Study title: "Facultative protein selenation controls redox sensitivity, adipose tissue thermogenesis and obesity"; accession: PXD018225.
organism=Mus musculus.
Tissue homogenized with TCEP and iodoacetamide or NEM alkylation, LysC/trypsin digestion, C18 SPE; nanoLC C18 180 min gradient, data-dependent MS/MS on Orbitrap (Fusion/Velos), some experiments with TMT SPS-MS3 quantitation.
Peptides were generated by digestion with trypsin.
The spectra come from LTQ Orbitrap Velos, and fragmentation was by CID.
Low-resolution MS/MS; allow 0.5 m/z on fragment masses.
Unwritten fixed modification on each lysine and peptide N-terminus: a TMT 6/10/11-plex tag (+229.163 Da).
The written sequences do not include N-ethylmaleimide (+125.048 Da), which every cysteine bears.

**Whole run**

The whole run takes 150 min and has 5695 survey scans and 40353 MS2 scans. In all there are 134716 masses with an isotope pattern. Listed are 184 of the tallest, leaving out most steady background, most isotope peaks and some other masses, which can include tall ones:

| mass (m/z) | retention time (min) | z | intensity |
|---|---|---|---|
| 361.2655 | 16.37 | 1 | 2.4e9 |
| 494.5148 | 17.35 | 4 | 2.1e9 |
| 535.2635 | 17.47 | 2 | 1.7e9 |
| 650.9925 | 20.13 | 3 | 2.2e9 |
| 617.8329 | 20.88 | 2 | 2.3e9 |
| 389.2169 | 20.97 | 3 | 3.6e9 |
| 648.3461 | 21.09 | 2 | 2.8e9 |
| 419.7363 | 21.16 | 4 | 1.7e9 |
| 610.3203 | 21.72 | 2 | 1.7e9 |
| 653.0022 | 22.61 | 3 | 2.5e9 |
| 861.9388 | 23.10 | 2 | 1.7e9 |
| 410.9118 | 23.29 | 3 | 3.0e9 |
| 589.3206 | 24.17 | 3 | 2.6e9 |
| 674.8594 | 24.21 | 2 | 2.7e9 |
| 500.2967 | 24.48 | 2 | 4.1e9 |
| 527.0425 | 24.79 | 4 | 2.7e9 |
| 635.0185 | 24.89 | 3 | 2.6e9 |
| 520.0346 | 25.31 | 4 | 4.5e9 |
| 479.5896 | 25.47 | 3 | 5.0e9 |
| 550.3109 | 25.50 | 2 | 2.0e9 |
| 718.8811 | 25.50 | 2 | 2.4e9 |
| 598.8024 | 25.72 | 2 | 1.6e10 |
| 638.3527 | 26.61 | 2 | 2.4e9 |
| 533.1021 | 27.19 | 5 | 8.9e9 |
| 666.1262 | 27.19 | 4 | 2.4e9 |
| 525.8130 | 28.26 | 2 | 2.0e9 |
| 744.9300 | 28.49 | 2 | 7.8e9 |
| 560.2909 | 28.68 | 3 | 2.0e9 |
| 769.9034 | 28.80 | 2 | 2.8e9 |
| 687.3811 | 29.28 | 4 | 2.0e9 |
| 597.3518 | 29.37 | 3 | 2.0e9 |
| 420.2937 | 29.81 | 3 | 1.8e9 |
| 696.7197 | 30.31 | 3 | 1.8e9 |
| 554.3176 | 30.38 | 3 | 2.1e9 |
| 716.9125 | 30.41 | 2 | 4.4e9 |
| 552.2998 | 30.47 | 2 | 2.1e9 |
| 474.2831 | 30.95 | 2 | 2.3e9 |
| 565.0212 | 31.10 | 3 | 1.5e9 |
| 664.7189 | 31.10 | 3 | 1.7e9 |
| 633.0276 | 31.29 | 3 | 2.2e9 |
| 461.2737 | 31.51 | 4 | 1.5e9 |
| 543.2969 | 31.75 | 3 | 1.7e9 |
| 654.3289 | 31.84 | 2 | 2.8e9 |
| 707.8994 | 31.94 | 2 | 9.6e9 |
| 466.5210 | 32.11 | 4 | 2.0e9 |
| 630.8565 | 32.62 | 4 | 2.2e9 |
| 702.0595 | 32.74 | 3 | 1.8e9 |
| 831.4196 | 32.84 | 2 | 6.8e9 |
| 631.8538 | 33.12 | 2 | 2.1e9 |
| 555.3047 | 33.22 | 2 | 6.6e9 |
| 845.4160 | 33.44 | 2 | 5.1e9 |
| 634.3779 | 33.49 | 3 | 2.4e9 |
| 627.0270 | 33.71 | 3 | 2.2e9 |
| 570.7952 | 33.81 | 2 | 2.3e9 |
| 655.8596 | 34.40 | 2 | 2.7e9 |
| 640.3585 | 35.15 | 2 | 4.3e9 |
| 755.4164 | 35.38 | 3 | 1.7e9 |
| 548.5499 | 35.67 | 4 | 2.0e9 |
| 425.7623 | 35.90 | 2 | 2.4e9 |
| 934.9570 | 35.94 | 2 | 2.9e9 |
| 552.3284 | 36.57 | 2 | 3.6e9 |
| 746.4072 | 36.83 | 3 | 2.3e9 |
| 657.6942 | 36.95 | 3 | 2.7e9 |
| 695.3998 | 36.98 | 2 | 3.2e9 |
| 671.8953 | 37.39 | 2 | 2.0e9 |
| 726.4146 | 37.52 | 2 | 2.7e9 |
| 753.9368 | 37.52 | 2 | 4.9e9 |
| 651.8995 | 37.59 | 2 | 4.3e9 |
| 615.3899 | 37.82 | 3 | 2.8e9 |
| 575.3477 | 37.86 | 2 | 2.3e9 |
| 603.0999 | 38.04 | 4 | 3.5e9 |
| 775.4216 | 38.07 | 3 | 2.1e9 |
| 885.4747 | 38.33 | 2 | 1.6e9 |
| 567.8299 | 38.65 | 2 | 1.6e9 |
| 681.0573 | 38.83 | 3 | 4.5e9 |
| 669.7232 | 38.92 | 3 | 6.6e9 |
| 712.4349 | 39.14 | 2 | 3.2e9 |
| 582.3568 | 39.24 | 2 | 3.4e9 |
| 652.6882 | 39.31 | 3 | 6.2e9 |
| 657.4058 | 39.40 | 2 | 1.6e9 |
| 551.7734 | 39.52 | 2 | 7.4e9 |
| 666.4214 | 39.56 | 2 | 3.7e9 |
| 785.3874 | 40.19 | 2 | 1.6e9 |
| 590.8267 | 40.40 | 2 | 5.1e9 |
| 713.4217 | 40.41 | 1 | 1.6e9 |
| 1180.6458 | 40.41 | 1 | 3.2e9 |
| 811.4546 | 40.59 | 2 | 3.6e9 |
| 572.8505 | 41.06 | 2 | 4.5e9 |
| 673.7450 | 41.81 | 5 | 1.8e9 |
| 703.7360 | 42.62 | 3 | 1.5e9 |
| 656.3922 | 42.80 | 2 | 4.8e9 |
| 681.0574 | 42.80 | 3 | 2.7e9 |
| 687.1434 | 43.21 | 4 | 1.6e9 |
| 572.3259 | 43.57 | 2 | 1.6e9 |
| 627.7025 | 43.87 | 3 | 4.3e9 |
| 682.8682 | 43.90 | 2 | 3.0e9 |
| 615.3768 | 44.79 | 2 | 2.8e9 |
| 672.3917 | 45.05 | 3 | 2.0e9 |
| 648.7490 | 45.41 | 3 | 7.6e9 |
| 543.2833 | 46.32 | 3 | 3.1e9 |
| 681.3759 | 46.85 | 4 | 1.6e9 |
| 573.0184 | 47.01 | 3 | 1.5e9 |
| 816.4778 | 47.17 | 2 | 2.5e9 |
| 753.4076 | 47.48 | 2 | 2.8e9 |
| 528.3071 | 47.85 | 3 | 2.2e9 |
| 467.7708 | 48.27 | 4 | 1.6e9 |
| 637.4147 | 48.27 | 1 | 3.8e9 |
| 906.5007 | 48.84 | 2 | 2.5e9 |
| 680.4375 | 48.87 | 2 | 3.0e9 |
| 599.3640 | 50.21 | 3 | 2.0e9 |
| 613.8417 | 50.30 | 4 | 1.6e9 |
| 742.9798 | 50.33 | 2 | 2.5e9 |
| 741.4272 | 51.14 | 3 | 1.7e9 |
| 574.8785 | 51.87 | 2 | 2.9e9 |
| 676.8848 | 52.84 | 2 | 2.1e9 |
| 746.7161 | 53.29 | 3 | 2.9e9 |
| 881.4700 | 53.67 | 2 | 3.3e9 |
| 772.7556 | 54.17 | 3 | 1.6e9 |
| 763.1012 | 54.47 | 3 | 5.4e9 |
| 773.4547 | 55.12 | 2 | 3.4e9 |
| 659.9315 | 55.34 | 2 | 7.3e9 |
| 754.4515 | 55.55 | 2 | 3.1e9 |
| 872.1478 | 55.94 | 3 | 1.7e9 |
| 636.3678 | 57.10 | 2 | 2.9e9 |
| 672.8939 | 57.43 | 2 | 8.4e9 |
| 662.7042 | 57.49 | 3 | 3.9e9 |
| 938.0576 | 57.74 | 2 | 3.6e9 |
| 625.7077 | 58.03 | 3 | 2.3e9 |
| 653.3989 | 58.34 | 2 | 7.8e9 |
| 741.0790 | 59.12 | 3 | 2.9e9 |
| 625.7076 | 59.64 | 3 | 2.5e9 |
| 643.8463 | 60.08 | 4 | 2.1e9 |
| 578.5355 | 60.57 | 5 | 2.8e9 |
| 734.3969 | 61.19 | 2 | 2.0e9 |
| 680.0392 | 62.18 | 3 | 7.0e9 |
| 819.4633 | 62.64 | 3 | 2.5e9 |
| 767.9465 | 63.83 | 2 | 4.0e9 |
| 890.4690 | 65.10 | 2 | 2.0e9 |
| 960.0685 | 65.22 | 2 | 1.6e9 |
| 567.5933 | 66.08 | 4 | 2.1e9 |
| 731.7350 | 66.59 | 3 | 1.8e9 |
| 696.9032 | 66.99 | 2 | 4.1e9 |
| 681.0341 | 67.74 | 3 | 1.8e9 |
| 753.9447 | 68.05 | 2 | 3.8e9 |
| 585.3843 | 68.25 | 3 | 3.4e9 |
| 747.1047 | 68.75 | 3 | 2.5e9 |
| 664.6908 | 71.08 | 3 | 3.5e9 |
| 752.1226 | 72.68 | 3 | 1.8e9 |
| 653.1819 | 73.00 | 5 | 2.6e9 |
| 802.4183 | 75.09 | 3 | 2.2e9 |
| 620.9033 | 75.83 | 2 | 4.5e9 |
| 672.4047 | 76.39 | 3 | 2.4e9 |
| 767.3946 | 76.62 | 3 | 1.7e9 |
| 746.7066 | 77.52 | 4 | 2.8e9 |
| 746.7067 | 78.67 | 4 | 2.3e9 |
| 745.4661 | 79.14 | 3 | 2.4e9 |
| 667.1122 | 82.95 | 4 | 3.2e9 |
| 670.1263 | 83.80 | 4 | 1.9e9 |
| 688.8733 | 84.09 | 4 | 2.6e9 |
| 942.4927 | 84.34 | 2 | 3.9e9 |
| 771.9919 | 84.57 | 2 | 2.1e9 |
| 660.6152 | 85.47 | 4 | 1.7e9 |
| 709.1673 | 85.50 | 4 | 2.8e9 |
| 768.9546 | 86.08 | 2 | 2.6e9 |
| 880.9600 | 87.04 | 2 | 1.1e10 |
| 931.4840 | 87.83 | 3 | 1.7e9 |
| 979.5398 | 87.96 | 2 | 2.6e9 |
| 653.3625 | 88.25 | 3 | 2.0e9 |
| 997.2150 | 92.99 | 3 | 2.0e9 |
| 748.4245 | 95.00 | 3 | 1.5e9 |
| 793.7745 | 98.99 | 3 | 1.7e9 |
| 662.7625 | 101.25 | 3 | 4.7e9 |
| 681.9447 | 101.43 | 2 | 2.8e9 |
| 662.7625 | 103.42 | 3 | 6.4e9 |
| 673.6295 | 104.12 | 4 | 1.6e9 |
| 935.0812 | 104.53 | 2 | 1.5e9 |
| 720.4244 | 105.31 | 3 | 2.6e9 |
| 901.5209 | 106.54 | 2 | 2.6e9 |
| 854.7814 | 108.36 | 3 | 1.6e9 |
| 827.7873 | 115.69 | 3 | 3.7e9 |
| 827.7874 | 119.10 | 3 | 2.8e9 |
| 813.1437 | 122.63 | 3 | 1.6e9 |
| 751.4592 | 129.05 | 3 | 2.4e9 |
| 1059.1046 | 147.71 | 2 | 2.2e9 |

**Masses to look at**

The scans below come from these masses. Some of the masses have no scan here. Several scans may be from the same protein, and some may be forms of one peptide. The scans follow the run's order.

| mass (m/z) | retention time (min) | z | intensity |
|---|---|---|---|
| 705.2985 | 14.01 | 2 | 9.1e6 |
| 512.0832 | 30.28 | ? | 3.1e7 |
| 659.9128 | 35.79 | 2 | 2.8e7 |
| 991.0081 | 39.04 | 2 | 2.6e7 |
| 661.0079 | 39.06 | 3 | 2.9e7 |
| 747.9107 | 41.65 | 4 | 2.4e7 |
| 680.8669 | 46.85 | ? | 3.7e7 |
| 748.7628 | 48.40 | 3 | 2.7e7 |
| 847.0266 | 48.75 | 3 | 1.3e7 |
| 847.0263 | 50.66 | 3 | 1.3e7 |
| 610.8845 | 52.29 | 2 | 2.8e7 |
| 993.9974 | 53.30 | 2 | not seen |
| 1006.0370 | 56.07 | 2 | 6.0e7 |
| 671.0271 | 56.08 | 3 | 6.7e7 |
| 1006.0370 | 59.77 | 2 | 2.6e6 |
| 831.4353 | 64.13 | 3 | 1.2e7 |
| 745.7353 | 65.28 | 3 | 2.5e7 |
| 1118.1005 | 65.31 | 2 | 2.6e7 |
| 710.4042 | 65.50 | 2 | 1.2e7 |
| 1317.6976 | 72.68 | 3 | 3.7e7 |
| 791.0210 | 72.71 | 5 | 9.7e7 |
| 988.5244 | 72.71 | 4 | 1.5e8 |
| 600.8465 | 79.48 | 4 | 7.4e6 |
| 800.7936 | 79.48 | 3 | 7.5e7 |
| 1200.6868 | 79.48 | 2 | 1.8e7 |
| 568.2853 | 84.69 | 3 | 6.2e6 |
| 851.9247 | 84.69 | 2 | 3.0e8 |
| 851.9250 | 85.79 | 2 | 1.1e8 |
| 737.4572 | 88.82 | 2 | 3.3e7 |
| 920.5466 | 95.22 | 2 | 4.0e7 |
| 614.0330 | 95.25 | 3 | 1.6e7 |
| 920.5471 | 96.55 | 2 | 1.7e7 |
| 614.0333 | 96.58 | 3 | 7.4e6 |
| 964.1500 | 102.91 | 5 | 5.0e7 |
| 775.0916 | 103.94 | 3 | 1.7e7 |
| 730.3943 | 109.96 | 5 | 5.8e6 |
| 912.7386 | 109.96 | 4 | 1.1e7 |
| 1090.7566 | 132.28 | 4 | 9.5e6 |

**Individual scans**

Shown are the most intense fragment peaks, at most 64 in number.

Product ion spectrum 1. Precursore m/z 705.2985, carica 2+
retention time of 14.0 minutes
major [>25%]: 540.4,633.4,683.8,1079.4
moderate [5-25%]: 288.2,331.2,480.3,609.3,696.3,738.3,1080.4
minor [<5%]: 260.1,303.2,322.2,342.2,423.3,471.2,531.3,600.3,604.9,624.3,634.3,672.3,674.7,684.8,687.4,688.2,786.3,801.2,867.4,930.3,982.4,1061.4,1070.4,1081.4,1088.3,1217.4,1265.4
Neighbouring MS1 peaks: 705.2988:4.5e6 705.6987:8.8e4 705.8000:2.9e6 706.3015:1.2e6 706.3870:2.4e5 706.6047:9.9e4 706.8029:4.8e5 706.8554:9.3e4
Best hit: unidentified

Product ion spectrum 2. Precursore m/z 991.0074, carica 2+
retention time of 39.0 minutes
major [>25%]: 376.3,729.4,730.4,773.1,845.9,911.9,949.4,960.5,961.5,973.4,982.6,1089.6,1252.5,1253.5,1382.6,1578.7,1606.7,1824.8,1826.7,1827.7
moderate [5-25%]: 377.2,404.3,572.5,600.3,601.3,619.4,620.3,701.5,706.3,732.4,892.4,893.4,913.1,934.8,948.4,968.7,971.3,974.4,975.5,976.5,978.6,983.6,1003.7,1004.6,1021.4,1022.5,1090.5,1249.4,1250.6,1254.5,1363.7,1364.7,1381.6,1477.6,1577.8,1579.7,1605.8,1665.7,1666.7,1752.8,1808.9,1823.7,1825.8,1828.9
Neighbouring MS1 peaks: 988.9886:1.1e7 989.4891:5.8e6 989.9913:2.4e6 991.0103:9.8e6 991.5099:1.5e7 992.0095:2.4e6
Best hit: SSPVEYECINEK (confidence 99%)
Source protein: Copine-3 (Cpne3, Q8BT60)
Annotation:
619.4	y3 +NEK
732.4	y4 +I
960.5	y5 +C
1089.6	y6 +E
1252.5	y7 +Y
1381.6	y8 +E
1577.8	y10 +PV
404.3	b2 +SS
600.3	b4 +PV
729.4	b5 +E
892.4	b6 +Y
1021.4	b7 +E
1249.4	b8 +C
1605.8	b11 +INE
1363.7	y8-H2O
572.5	a4
701.5	a5
376.3	y1 or a2
620.3	y3 isotope
1090.5	y6 isotope
1364.7	y8-H2O isotope

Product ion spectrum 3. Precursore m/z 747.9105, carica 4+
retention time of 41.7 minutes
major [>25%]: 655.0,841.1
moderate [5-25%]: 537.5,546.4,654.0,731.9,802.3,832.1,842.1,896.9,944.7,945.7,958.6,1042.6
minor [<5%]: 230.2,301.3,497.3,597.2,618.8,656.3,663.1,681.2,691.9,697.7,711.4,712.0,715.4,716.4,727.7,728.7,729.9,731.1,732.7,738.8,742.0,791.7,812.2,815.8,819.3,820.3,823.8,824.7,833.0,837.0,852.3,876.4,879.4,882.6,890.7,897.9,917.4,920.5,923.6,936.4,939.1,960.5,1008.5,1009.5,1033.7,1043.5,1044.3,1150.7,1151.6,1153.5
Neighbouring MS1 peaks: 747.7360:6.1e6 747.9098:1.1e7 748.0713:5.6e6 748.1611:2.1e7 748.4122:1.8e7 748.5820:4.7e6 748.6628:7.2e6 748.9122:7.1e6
Best hit: APVPAAATREDPPAVAGDRDALLAATSR (confidence 99%)
Source protein: La ribonucleoprotein 1B (Larp1b, F6U5V1)
Annotation:
731.9	y7
537.5	y10²⁺ +RDA
841.1	y17²⁺
896.9	y27³⁺
301.3	b1 +A
655.0	b11²⁺
958.6	b18²⁺
732.7	y7 isotope

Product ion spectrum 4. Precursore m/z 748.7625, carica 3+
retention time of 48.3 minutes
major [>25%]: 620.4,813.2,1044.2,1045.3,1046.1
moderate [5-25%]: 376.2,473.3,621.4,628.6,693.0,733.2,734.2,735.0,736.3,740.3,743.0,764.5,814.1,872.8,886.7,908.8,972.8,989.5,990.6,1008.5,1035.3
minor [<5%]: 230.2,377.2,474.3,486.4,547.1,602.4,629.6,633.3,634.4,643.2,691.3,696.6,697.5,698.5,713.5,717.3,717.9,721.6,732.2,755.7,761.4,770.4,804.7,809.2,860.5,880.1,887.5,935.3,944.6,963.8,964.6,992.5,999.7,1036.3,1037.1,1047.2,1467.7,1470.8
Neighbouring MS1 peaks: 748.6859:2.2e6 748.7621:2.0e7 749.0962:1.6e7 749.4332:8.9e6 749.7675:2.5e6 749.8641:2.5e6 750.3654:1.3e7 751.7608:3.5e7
Best hit: AQGFQVEYKDFPK (confidence 99%)
Source protein: Double-stranded RNA-binding protein Staufen homolog 1 (Stau1, Q9Z108)
Annotation:
376.2	y1 +K
473.3	y2 +P
620.4	y3 +F
628.6	y6²⁺ +YKD
693.0	y7²⁺ +E
880.1	y10²⁺ +FQV
908.8	y11²⁺ +G
972.8	y12²⁺ +Q
633.3	b4
761.4	b5 +Q
860.5	b6 +V
989.5	b7 +E
813.2	b10²⁺ +YKD
886.7	b11²⁺ +F
602.4	y3-H2O
377.2	y1 isotope
474.3	y2 isotope
621.4	y3 isotope
990.6	b7 isotope

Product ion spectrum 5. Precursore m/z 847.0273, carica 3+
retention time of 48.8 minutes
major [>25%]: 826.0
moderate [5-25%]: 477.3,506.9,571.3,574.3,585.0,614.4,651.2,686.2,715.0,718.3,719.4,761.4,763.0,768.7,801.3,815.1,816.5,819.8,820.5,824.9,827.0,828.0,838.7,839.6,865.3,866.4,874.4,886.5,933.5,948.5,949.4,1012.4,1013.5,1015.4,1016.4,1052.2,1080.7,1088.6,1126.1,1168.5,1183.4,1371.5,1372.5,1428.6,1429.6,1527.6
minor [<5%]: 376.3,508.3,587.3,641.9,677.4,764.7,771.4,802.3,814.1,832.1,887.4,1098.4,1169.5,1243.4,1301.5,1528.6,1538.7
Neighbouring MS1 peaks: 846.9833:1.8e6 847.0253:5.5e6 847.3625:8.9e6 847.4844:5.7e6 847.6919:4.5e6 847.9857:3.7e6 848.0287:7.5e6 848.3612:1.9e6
Best hit: ECPSDECGAGVFM(+15.99)GSHFDR (confidence 99%)
Source protein: Ubiquitin-ribosomal protein eS31 fusion protein (Rps27a, P62983)
Annotation:
574.3	y4
718.3	y6 +GS
865.3	y7 +M(+15.99)
1012.4	y8 +F
1168.5	y10 +GV
763.0	y13²⁺ +CGA
587.3	b2 +EC
771.4	b4 +PS
886.5	b5 +D
1015.4	b6 +E
1243.4	b7 +C
1371.5	b9 +GA
1428.6	b10 +G
715.0	b10²⁺
1527.6	b11 +V
1183.4	b18²⁺
719.4	y6 isotope
887.4	b5 isotope
1013.5	y8 isotope
1016.4	b6 isotope
1169.5	y10 isotope
1372.5	b9 isotope
1528.6	b11 isotope

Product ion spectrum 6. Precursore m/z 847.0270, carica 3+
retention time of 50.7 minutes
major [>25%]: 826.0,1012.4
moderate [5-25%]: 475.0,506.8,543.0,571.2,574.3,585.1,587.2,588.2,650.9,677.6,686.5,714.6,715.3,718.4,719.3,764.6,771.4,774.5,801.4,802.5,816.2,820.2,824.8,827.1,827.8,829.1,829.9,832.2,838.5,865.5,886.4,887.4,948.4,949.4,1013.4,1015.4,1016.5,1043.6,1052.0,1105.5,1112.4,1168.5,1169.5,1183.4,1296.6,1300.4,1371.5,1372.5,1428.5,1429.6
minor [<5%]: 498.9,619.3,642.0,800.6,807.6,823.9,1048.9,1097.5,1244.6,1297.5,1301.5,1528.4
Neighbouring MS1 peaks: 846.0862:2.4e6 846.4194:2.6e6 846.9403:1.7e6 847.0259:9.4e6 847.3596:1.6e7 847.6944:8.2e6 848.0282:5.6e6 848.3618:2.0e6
The same precursor as scan 5, but 2 min later. The peaks in common include scan 5's b9, b10, b18²⁺, y4, y6, y7, y8 and y10.
Best hit: ECPSDECGAGVFM(+15.99)GSHFDR (confidence 99%)
Source protein: Ubiquitin-ribosomal protein eS31 fusion protein (Rps27a, P62983)
Annotation:
574.3	y4
718.4	y6 +GS
865.5	y7 +M(+15.99)
1012.4	y8 +F
506.8	y8²⁺
1168.5	y10 +GV
585.1	y10²⁺
1296.6	y12 +GA
587.2	b2 +EC
771.4	b4 +PS
886.4	b5 +D
1015.4	b6 +E
1371.5	b9 +CGA
686.5	b9²⁺
1428.5	b10 +G
1052.0	b16²⁺
1183.4	b18²⁺ +FD
719.3	y6 isotope
887.4	b5 isotope
1016.5	b6 isotope
1297.5	y12 isotope
1372.5	b9 isotope
1429.6	b10 isotope

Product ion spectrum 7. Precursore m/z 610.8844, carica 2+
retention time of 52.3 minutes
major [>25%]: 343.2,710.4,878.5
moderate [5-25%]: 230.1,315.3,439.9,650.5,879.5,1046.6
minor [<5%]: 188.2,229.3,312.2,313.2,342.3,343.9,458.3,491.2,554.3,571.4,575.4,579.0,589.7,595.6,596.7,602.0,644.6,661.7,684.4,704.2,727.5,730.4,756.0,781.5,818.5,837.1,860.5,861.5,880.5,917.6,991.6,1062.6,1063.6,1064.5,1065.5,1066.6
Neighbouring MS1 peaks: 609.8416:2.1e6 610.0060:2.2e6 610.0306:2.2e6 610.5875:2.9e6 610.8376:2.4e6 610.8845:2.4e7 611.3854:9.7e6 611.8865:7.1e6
Best hit: LPPLPAVER (confidence 99%)
Source protein: Double-stranded RNA-binding protein Staufen homolog 1 (Stau1, Q9Z108)
Annotation:
571.4	y5
781.5	y7 +PL
878.5	y8 +P
439.9	y8²⁺
343.2	b1 +L
650.5	b4 +PPL
818.5	b6 +PA
917.6	b7 +V
1046.6	b8 +E
315.3	a1
602.0	p-H2O²⁺
879.5	y8 isotope

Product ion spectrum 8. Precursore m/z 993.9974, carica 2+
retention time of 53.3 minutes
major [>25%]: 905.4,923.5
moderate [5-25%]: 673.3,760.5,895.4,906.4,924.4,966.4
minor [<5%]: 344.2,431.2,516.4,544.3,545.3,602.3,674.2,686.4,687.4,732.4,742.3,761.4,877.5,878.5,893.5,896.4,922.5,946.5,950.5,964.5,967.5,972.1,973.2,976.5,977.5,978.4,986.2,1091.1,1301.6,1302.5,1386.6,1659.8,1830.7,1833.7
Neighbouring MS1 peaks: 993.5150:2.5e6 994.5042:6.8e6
Best hit: VNQDLQSELEAQCR (confidence 60%) / something else (confidence 40%)
Source protein: Myosin phosphatase Rho-interacting protein (Mprip, Q5SWZ5), if the peptide is right
Annotation:
602.3	y4
686.4	b4

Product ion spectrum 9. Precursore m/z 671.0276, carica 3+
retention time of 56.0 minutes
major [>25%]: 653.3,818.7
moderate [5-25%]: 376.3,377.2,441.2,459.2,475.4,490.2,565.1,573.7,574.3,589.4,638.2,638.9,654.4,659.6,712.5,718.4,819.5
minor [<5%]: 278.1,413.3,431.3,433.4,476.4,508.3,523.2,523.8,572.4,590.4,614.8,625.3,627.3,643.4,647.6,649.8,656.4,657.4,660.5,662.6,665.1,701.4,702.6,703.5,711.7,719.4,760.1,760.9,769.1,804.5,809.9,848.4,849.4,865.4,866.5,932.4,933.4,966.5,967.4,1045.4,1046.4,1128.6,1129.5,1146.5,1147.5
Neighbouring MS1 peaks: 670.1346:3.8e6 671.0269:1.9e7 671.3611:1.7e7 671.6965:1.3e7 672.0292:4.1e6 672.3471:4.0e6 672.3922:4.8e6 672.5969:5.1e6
Best hit: ASSTCQLTFENVK (confidence 90%)
Source protein: Short/branched chain specific acyl-CoA dehydrogenase, mitochondrial (Acadsb, Q9DBL1)
Annotation:
376.3	y1 +K
589.4	y3 +NV
865.4	y5 +FE
966.5	y6 +T
932.4	b6
1045.4	b7 +L
818.7	b12²⁺
701.4	y4-NH3
638.2	b9-H2O²⁺
565.1	b8-H2O²⁺ or b8-NH3²⁺
377.2	y1 isotope
590.4	y3 isotope
866.5	y5 isotope
933.4	b6 isotope
1046.4	b7 isotope

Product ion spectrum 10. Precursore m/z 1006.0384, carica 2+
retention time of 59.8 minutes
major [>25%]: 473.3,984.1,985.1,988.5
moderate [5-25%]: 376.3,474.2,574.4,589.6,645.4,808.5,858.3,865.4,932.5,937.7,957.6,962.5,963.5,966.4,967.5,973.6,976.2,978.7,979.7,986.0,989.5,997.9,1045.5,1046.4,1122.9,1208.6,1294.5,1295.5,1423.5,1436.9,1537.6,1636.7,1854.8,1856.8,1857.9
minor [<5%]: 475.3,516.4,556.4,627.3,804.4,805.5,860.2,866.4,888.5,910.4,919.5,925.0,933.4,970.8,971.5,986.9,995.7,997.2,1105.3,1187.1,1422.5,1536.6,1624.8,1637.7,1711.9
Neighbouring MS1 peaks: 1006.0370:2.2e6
The same neutral mass as scan 9, in a different charge state, but 4 min later. The peaks in common include that scan's b6, b7, y1, y3, y5 and y6.
Best hit: ASSTCQLTFENVK (confidence 90%)
Source protein: Short/branched chain specific acyl-CoA dehydrogenase, mitochondrial (Acadsb, Q9DBL1)
Annotation:
376.3	y1 +K
589.6	y3 +NV
865.4	y5 +FE
966.4	y6 +T
804.4	b5
932.5	b6 +Q
1045.5	b7 +L
1422.5	b10 +TFE
997.2	p-H2O²⁺
997.9	p-NH3²⁺
866.4	y5 isotope
933.4	b6 isotope
967.5	y6 isotope

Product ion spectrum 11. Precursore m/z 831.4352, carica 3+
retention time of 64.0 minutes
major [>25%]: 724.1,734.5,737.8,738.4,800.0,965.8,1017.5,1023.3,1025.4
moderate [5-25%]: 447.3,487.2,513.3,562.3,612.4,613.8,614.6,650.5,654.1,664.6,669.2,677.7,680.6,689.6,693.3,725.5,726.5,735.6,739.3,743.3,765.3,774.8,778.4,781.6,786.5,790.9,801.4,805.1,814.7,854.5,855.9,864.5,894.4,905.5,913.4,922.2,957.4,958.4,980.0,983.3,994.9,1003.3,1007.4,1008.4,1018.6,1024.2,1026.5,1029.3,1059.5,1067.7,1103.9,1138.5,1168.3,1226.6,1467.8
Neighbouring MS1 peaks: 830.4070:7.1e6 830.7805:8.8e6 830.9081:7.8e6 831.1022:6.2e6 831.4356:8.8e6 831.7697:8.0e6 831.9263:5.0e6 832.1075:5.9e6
Best hit: VLAVNQENEQLMEDYE(-18.01)K (confidence 85%) / something else (confidence 15%)
Source protein: Alpha-actinin-1 (Actn1, Q7TPR4)
Annotation:
487.2	y2 +E(-18.01)K
765.3	y4 +DY
894.4	y5 +E
1025.4	y6 +M
1138.5	y7 +L
513.3	b3 +VLA
612.4	b4 +V
854.5	b6 +NQ
1226.6	b9 +ENE
613.8	b9²⁺
1467.8	b11 +QL
734.5	b11²⁺
800.0	b12²⁺ +M
864.5	b13²⁺ +E
922.2	b14²⁺ +D
1059.5	b16²⁺ +YE(-18.01)
1007.4	y6-H2O
725.5	b11-H2O²⁺
790.9	b12-H2O²⁺

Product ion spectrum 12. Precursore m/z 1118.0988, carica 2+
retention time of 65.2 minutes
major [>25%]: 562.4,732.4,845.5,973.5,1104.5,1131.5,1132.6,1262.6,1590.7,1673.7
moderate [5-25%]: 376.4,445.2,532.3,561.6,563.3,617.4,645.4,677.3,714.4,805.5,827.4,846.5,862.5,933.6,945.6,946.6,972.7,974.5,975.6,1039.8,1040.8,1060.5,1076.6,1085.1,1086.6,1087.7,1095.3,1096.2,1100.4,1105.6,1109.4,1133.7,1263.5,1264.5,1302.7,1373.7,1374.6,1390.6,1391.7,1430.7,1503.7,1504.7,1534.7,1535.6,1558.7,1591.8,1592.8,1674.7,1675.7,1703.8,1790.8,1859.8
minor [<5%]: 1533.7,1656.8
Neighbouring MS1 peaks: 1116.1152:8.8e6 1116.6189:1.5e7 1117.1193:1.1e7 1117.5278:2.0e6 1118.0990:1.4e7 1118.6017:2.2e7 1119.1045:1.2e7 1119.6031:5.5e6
Best hit: SQSLSLQMPTQQDWK (confidence 99%)
Source protein: AMP deaminase 3 (Ampd3, O08739)
Annotation:
376.4	y1 +K
562.4	y2 +W
677.3	y3 +D
805.5	y4 +Q
933.6	y5 +Q
1131.5	y7 +PT
1262.6	y8 +M
1390.6	y9 +Q
1503.7	y10 +L
1590.7	y11 +S
1703.8	y12 +L
1790.8	y13 +S
445.2	b2 +SQ
532.3	b3 +S
645.4	b4 +L
732.4	b5 +S
845.5	b6 +L
973.5	b7 +Q
1104.5	b8 +M
1302.7	b10 +PT
1430.7	b11 +Q
1558.7	b12 +Q
1673.7	b13 +D
1859.8	b14 +W
1373.7	y9-NH3
714.4	b5-H2O
827.4	b6-H2O
1086.6	b8-H2O
1656.8	b13-NH3
617.4	a4
1076.6	a8
1109.4	p-H2O²⁺
563.3	y2 isotope
846.5	b6 isotope
974.5	b7 isotope
1105.6	b8 isotope
1132.6	y7 isotope
1263.5	y8 isotope
1374.6	y9-NH3 isotope
1391.7	y9 isotope
1504.7	y10 isotope
1591.8	y11 isotope
1674.7	b13 isotope

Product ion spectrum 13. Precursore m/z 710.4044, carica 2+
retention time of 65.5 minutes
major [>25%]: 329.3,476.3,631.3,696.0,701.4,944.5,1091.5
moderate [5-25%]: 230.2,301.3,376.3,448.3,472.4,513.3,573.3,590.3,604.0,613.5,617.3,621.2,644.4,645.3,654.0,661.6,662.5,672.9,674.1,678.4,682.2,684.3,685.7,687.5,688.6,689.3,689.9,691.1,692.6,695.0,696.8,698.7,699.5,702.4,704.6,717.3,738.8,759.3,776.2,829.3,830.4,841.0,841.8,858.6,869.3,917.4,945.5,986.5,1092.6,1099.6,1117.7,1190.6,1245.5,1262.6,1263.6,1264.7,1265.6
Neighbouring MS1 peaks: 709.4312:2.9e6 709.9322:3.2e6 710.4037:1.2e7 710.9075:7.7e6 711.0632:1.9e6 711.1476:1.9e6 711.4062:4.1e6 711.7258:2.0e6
Best hit: VFPWASSLQR (confidence 99%)
Source protein: Ras-responsive element-binding protein 1 (Rreb1, Q3UH06)
Annotation:
590.3	y5
661.6	y6 +A
944.5	y8 +PW
1091.5	y9 +F
329.3	b1 +V
476.3	b2 +F
573.3	b3 +P
759.3	b4 +W
830.4	b5 +A
917.4	b6 +S
1117.7	b8 +SL
1245.5	b9 +Q
644.4	y6-NH3
829.3	y7-H2O
986.5	b7-H2O
1099.6	b8-H2O
301.3	a1
448.3	a2
701.4	p-H2O²⁺
945.5	y8 isotope
1092.6	y9 isotope

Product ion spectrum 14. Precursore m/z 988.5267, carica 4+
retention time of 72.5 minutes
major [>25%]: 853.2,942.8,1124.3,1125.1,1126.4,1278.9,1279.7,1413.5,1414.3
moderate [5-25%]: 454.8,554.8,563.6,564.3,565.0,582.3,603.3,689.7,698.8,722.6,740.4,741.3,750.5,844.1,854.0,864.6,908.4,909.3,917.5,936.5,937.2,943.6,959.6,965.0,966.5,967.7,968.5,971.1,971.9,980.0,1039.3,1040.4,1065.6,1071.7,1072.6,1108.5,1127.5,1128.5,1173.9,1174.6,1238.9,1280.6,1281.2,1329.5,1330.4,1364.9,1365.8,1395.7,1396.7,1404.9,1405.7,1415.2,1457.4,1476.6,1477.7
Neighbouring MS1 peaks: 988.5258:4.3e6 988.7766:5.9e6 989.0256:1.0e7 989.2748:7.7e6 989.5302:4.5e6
Best hit: GPPTASPAMSPATPLVPGATSKPGPAPYAMPEYQR (confidence 90%)
Source protein: AMP deaminase 3 (Ampd3, O08739)
Annotation:
1476.6	y13
917.5	y14²⁺ +K
1124.3	y19²⁺
1173.9	y20²⁺ +V
1278.9	y22²⁺ +PL
1329.5	y23²⁺ +T
1364.9	y24²⁺ +A
1413.5	y25²⁺ +P
942.8	y25³⁺
582.3	b4
740.4	b6 +AS
908.4	b8 +PA
1126.4	b10 +MS
1395.7	b13 +PAT
564.3	b4-H2O
1108.5	b10-H2O
853.2	y22³⁺ or b16²⁺
1039.3	b9 or y8-H2O
741.3	b6 isotope
1127.5	b10 isotope

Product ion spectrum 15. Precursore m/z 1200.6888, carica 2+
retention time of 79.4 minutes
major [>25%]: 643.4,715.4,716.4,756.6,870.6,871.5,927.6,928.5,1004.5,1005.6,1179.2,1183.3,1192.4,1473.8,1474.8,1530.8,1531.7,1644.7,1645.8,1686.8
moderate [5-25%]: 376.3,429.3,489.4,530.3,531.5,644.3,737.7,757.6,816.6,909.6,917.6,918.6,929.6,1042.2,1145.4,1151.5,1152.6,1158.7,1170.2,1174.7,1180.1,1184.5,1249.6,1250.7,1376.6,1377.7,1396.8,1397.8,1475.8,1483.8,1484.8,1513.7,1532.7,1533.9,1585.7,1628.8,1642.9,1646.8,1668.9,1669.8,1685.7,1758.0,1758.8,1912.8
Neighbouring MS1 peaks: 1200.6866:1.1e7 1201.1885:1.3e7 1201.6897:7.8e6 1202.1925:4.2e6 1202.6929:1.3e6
Best hit: AAGTLLNGPPQFSTTPEIK (confidence 99%)
Source protein: CCR4-NOT transcription complex subunit 3 (Cnot3, Q8K0V4)
Annotation:
376.3	y1 +K
489.4	y2 +I
715.4	y4 +PE
816.6	y5 +T
917.6	y6 +T
1004.5	y7 +S
1151.5	y8 +F
1376.6	y10 +PQ
1473.8	y11 +P
737.7	y11²⁺
1530.8	y12 +G
1644.7	y13 +N
1758.0	y14 +L
429.3	b3 +AAG
530.3	b4 +T
643.4	b5 +L
756.6	b6 +L
870.6	b7 +N
927.6	b8 +G
1249.6	b11 +PPQ
1396.8	b12 +F
1483.8	b13 +S
1685.7	b15 +TT
909.6	b8-H2O
1668.9	b15-NH3
531.5	b4 isotope
644.3	b5 isotope
716.4	y4 isotope
757.6	b6 isotope
871.5	b7 isotope
918.6	y6 isotope
928.5	b8 isotope
1250.7	b11 isotope
1377.7	y10 isotope
1484.8	b13 isotope
1669.8	b15-NH3 isotope

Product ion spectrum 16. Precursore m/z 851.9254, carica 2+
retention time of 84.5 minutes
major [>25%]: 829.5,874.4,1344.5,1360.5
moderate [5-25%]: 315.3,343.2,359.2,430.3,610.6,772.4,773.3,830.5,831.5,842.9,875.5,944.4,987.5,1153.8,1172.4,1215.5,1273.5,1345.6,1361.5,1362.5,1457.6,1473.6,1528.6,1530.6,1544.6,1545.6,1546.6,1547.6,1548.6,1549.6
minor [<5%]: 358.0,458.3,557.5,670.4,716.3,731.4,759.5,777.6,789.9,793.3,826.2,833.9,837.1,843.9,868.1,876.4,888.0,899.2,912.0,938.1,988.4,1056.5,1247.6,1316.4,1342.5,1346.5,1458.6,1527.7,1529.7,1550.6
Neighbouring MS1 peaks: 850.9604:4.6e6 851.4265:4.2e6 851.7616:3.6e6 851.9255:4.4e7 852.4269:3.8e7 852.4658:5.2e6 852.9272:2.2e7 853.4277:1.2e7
Best hit: LSTCDLCEIAR (confidence 99%)
Source protein: AMP deaminase 3 (Ampd3, O08739)
Annotation:
359.2	y3 +IAR
716.3	y5 +CE
829.5	y6 +L
944.4	y7 +D
1172.4	y8 +C
1273.5	y9 +T
1360.5	y10 +S
343.2	b1 +L
430.3	b2 +S
874.4	b5 +TCD
987.5	b6 +L
1215.5	b7 +C
1344.5	b8 +E
1457.6	b9 +I
1528.6	b10 +A
1342.5	y10-H2O
315.3	a1
731.4	a4
842.9	p-H2O²⁺
830.5	y6 isotope
875.5	b5 isotope
988.4	b6 isotope
1345.6	b8 isotope
1361.5	y10 isotope
1458.6	b9 isotope
1529.7	b10 isotope

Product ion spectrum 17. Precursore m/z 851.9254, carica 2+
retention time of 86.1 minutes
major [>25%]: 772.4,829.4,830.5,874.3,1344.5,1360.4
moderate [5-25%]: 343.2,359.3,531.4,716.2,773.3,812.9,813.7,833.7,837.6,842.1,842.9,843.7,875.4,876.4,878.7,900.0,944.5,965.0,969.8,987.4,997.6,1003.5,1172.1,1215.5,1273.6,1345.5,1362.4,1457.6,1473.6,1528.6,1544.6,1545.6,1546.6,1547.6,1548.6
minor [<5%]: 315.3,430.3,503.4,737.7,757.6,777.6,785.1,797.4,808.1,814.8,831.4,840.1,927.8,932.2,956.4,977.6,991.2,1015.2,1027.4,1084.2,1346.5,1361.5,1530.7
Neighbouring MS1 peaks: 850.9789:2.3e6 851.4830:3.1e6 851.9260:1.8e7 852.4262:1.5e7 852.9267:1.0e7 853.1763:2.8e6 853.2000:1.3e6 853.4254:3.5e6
The same precursor as scan 16, but 2 min later. The peaks in common include scan 16's b8, b9, b10, y3, y5, y6, y9 and y10.
Best hit: LSTCDLCEIAR (confidence 99%)
Source protein: AMP deaminase 3 (Ampd3, O08739)
Annotation:
359.3	y3 +IAR
716.2	y5 +CE
829.4	y6 +L
1273.6	y9 +TCD
1360.4	y10 +S
343.2	b1 +L
430.3	b2 +S
874.3	b5 +TCD
987.4	b6 +L
1215.5	b7 +C
1344.5	b8 +E
1457.6	b9 +I
1528.6	b10 +A
315.3	a1
503.4	a3
842.9	p-H2O²⁺
830.5	y6 isotope
875.4	b5 isotope
1345.5	b8 isotope
1361.5	y10 isotope

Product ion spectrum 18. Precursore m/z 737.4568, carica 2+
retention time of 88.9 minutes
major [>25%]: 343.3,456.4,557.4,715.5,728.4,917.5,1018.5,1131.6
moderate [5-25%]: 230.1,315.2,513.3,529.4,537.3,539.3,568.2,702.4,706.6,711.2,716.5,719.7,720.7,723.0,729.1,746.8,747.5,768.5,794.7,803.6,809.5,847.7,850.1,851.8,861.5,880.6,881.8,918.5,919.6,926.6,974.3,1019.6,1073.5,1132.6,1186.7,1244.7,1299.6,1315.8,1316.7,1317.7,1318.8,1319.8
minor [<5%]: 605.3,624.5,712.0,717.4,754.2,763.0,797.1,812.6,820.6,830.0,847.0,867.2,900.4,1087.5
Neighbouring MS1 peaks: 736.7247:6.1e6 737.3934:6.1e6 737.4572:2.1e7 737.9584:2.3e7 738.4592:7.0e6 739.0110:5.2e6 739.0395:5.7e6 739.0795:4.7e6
Best hit: LLTPGTNFLLR (confidence 99%)
Source protein: Adaptor-related protein 5 complex, sigma 1 subunit (Ap5s1, A2ANC6)
Annotation:
820.6	y7
917.5	y8 +P
1018.5	y9 +T
1131.6	y10 +L
343.3	b1 +L
456.4	b2 +L
557.4	b3 +T
812.6	b6 +PGT
926.6	b7 +N
1073.5	b8 +F
1186.7	b9 +L
1299.6	b10 +L
900.4	y8-NH3
539.3	b3-H2O
315.2	a1
529.4	a3
728.4	p-H2O²⁺
918.5	y8 isotope
1019.6	y9 isotope
1132.6	y10 isotope

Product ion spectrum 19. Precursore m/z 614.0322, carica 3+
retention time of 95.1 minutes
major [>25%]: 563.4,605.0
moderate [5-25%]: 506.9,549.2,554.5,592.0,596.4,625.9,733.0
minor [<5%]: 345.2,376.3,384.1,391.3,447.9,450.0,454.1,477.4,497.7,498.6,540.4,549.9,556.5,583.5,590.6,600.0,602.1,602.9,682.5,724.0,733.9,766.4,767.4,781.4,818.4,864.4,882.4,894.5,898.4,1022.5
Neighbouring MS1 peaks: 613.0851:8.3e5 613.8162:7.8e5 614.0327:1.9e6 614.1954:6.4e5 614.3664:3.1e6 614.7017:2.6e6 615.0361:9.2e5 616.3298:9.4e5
Best hit: LNPQVLQCLTK (confidence 90%)
Source protein: GTPase Era, mitochondrial (Eral1, Q9CZU4)
Annotation:
376.3	y1 +K
477.4	y2 +T
554.5	b3 +LNP
781.4	b5 +QV
391.3	b5²⁺
447.9	b6²⁺ +L
625.9	b8²⁺ +QC
733.0	b10²⁺ +LT

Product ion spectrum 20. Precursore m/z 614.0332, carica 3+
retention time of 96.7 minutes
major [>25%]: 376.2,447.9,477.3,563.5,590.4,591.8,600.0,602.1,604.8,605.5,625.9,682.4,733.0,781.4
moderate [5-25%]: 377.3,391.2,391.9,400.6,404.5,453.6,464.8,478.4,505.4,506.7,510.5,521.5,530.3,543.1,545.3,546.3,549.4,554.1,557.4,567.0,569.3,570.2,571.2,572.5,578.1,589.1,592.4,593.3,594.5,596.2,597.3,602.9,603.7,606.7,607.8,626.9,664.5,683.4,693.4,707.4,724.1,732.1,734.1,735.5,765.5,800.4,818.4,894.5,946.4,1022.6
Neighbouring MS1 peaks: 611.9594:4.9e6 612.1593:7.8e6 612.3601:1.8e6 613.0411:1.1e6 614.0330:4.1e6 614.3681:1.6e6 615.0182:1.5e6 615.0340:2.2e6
Same precursor as scan 19, but 2 min later. The peaks in common include that scan's b5, b5²⁺, b6²⁺, b8²⁺, b10²⁺, y1 and y2.
Best hit: LNPQVLQCLTK (confidence 99%)
Source protein: GTPase Era, mitochondrial (Eral1, Q9CZU4)
Annotation:
376.2	y1 +K
477.3	y2 +T
590.4	y3 +L
818.4	y4 +C
946.4	y5 +Q
530.3	y6²⁺ +L
781.4	b5
391.2	b5²⁺
894.5	b6 +L
447.9	b6²⁺
1022.6	b7 +Q
625.9	b8²⁺ +C
733.0	b10²⁺ +LT
572.5	y3-H2O
800.4	y4-H2O
724.1	b10-H2O²⁺
682.4	b4 or b9²⁺
377.3	y1 isotope
478.4	y2 isotope

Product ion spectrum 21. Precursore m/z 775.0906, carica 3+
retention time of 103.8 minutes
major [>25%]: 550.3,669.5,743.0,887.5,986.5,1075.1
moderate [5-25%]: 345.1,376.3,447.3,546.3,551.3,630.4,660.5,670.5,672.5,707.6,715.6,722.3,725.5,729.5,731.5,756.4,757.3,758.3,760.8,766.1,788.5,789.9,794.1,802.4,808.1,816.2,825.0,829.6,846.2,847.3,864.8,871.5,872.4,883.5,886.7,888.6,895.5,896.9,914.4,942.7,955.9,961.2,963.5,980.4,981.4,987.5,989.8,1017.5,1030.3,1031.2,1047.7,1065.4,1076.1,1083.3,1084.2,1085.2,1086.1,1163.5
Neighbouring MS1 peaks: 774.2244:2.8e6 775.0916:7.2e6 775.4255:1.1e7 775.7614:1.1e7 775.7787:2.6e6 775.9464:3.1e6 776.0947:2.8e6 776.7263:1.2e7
Best hit: DWVQLDKPFADFIDR (confidence 99%)
Source protein: Phospholipase D1 (Pld1, Q9Z280)
Annotation:
550.3	y4
883.5	y7 +FAD
980.4	y8 +P
669.5	y9²⁺ +K
847.3	y12²⁺ +QLD
896.9	y13²⁺ +V
345.1	b1 +D
630.4	b3 +WV
871.5	b5 +QL
986.5	b6 +D
672.5	b7²⁺ +K
887.5	b11²⁺
961.2	b12²⁺ +F
1017.5	b13²⁺ +I
1075.1	b14²⁺ +D
660.5	y9-H2O²⁺ or y14³⁺
551.3	y4 isotope
981.4	y8 isotope
987.5	b6 isotope

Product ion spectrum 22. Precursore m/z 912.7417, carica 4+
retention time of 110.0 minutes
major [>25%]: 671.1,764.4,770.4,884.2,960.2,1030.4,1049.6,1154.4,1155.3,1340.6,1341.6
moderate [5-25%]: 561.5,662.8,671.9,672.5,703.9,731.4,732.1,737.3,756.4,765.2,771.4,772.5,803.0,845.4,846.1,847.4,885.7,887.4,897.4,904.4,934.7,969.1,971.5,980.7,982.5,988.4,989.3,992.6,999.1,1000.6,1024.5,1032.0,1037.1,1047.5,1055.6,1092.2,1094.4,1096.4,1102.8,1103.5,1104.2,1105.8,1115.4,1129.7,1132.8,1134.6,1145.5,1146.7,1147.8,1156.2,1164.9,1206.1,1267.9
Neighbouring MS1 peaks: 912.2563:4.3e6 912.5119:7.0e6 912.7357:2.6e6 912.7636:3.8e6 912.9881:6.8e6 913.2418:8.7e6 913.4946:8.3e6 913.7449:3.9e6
Best hit: VLREEDSKDVMSLFTVPEDCPIGQK (confidence 90%)
Source protein: AMP deaminase 3 (Ampd3, O08739)
Annotation:
561.5	y3 +GQK
1340.6	y9
671.1	y9²⁺
971.5	b6
1154.4	b16²⁺
770.4	b16³⁺
1267.9	b18²⁺ +PE
960.2	b20³⁺ +DC
982.5	y6-NH3

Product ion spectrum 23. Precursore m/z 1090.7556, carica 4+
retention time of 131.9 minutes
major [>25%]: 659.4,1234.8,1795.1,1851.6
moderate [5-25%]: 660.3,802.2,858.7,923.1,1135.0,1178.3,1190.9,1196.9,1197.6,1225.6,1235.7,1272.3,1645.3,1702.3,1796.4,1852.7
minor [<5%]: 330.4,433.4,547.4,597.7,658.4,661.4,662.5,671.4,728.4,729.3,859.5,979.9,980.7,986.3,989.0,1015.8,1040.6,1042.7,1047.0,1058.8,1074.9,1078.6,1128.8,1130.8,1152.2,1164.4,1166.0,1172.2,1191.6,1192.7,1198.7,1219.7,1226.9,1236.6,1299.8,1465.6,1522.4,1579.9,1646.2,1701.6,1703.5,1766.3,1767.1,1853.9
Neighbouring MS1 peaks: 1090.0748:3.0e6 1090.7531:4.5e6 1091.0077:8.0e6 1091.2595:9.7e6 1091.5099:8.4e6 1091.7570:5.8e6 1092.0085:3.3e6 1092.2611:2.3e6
Best hit: RPPGDVLETFNFLENADDS(+79.97)DEEENDMIEGIPEGK (confidence 80%) / something else (confidence 20%)
Source protein: Striatin-3 (Strn3, Q9ERG2), if the peptide is right
Annotation:
433.4	y2 +GK
659.4	y4 +PE
330.4	y4²⁺
1166.0	y18²⁺
547.4	b8²⁺
671.4	b10²⁺ +TF
728.4	b11²⁺ +N
923.1	b14²⁺ +FLE
1130.8	b18²⁺
1522.4	b24²⁺
1579.9	b25²⁺ +D
1645.3	b26²⁺ +M
1766.3	b28²⁺ +IE
1795.1	b29²⁺ +G
1851.6	b30²⁺ +I
1299.8	y10-H2O
660.3	y4 isotope

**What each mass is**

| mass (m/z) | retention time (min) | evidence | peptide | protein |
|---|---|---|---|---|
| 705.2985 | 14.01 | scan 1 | unlabelled | - |
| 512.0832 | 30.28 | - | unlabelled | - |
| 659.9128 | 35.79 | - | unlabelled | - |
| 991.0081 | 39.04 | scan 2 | SSPVEYECINEK | Cpne3 |
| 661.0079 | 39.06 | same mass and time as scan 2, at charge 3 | SSPVEYECINEK | Cpne3 |
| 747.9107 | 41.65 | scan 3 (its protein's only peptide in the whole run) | APVPAAATREDPPAVAGDRDALLAATSR | Larp1b (rests on one peptide) |
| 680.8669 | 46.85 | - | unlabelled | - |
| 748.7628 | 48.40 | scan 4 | AQGFQVEYKDFPK | Stau1 |
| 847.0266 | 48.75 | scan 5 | ECPSDECGAGVFM(+15.99)GSHFDR | Rps27a |
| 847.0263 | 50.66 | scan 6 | ECPSDECGAGVFM(+15.99)GSHFDR | Rps27a |
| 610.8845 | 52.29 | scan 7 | LPPLPAVER | Stau1 |
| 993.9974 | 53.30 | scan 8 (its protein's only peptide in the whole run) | VNQDLQSELEAQCR (uncertain) | Mprip, if the peptide is right (rests on one peptide) |
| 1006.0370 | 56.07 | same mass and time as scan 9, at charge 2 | ASSTCQLTFENVK | Acadsb |
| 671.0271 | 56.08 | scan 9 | ASSTCQLTFENVK | Acadsb |
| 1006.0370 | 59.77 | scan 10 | ASSTCQLTFENVK | Acadsb |
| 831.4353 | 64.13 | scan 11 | VLAVNQENEQLMEDYE(-18.01)K | Actn1 |
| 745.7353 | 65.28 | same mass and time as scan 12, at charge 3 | SQSLSLQMPTQQDWK | Ampd3 |
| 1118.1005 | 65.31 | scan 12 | SQSLSLQMPTQQDWK | Ampd3 |
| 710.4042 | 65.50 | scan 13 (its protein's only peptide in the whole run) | VFPWASSLQR | Rreb1 (rests on one peptide) |
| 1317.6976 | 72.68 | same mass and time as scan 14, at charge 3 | GPPTASPAMSPATPLVPGATSKPGPAPYAMPEYQR | Ampd3 |
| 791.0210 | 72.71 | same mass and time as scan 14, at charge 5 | GPPTASPAMSPATPLVPGATSKPGPAPYAMPEYQR | Ampd3 |
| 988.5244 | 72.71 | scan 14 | GPPTASPAMSPATPLVPGATSKPGPAPYAMPEYQR | Ampd3 |
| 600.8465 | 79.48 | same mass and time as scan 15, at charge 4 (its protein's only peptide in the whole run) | AAGTLLNGPPQFSTTPEIK | Cnot3 (rests on one peptide) |
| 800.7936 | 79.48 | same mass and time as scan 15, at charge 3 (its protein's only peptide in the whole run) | AAGTLLNGPPQFSTTPEIK | Cnot3 (rests on one peptide) |
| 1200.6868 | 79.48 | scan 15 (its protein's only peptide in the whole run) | AAGTLLNGPPQFSTTPEIK | Cnot3 (rests on one peptide) |
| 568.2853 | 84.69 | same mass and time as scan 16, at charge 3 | LSTCDLCEIAR | Ampd3 |
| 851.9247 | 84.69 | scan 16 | LSTCDLCEIAR | Ampd3 |
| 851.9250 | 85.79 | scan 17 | LSTCDLCEIAR | Ampd3 |
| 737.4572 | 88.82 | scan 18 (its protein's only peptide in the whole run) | LLTPGTNFLLR | Ap5s1 (rests on one peptide) |
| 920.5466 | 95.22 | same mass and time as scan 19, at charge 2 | LNPQVLQCLTK | Eral1 |
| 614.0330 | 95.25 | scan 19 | LNPQVLQCLTK | Eral1 |
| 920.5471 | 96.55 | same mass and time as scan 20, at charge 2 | LNPQVLQCLTK | Eral1 |
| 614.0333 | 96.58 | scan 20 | LNPQVLQCLTK | Eral1 |
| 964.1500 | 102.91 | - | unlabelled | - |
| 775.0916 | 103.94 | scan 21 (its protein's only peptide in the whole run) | DWVQLDKPFADFIDR | Pld1 (rests on one peptide) |
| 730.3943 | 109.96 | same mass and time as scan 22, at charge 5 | VLREEDSKDVMSLFTVPEDCPIGQK | Ampd3 |
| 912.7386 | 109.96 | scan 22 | VLREEDSKDVMSLFTVPEDCPIGQK | Ampd3 |
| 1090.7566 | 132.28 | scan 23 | RPPGDVLETFNFLENADDS(+79.97)DEEENDMIEGIPEGK (uncertain) | Strn3, if the peptide is right |

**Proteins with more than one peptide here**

- Scans 4 and 7: 2 peptides of Double-stranded RNA-binding protein Staufen homolog 1 (Stau1, Q9Z108). These scans cover residues 164-172 and 409-421 of its 487 residues.
- Scans 12, 14, 16, 17 and 22: 4 peptides of AMP deaminase 3 (Ampd3, O08739). These scans cover residues 28-52, 83-132 and 687-697 of its 766 residues.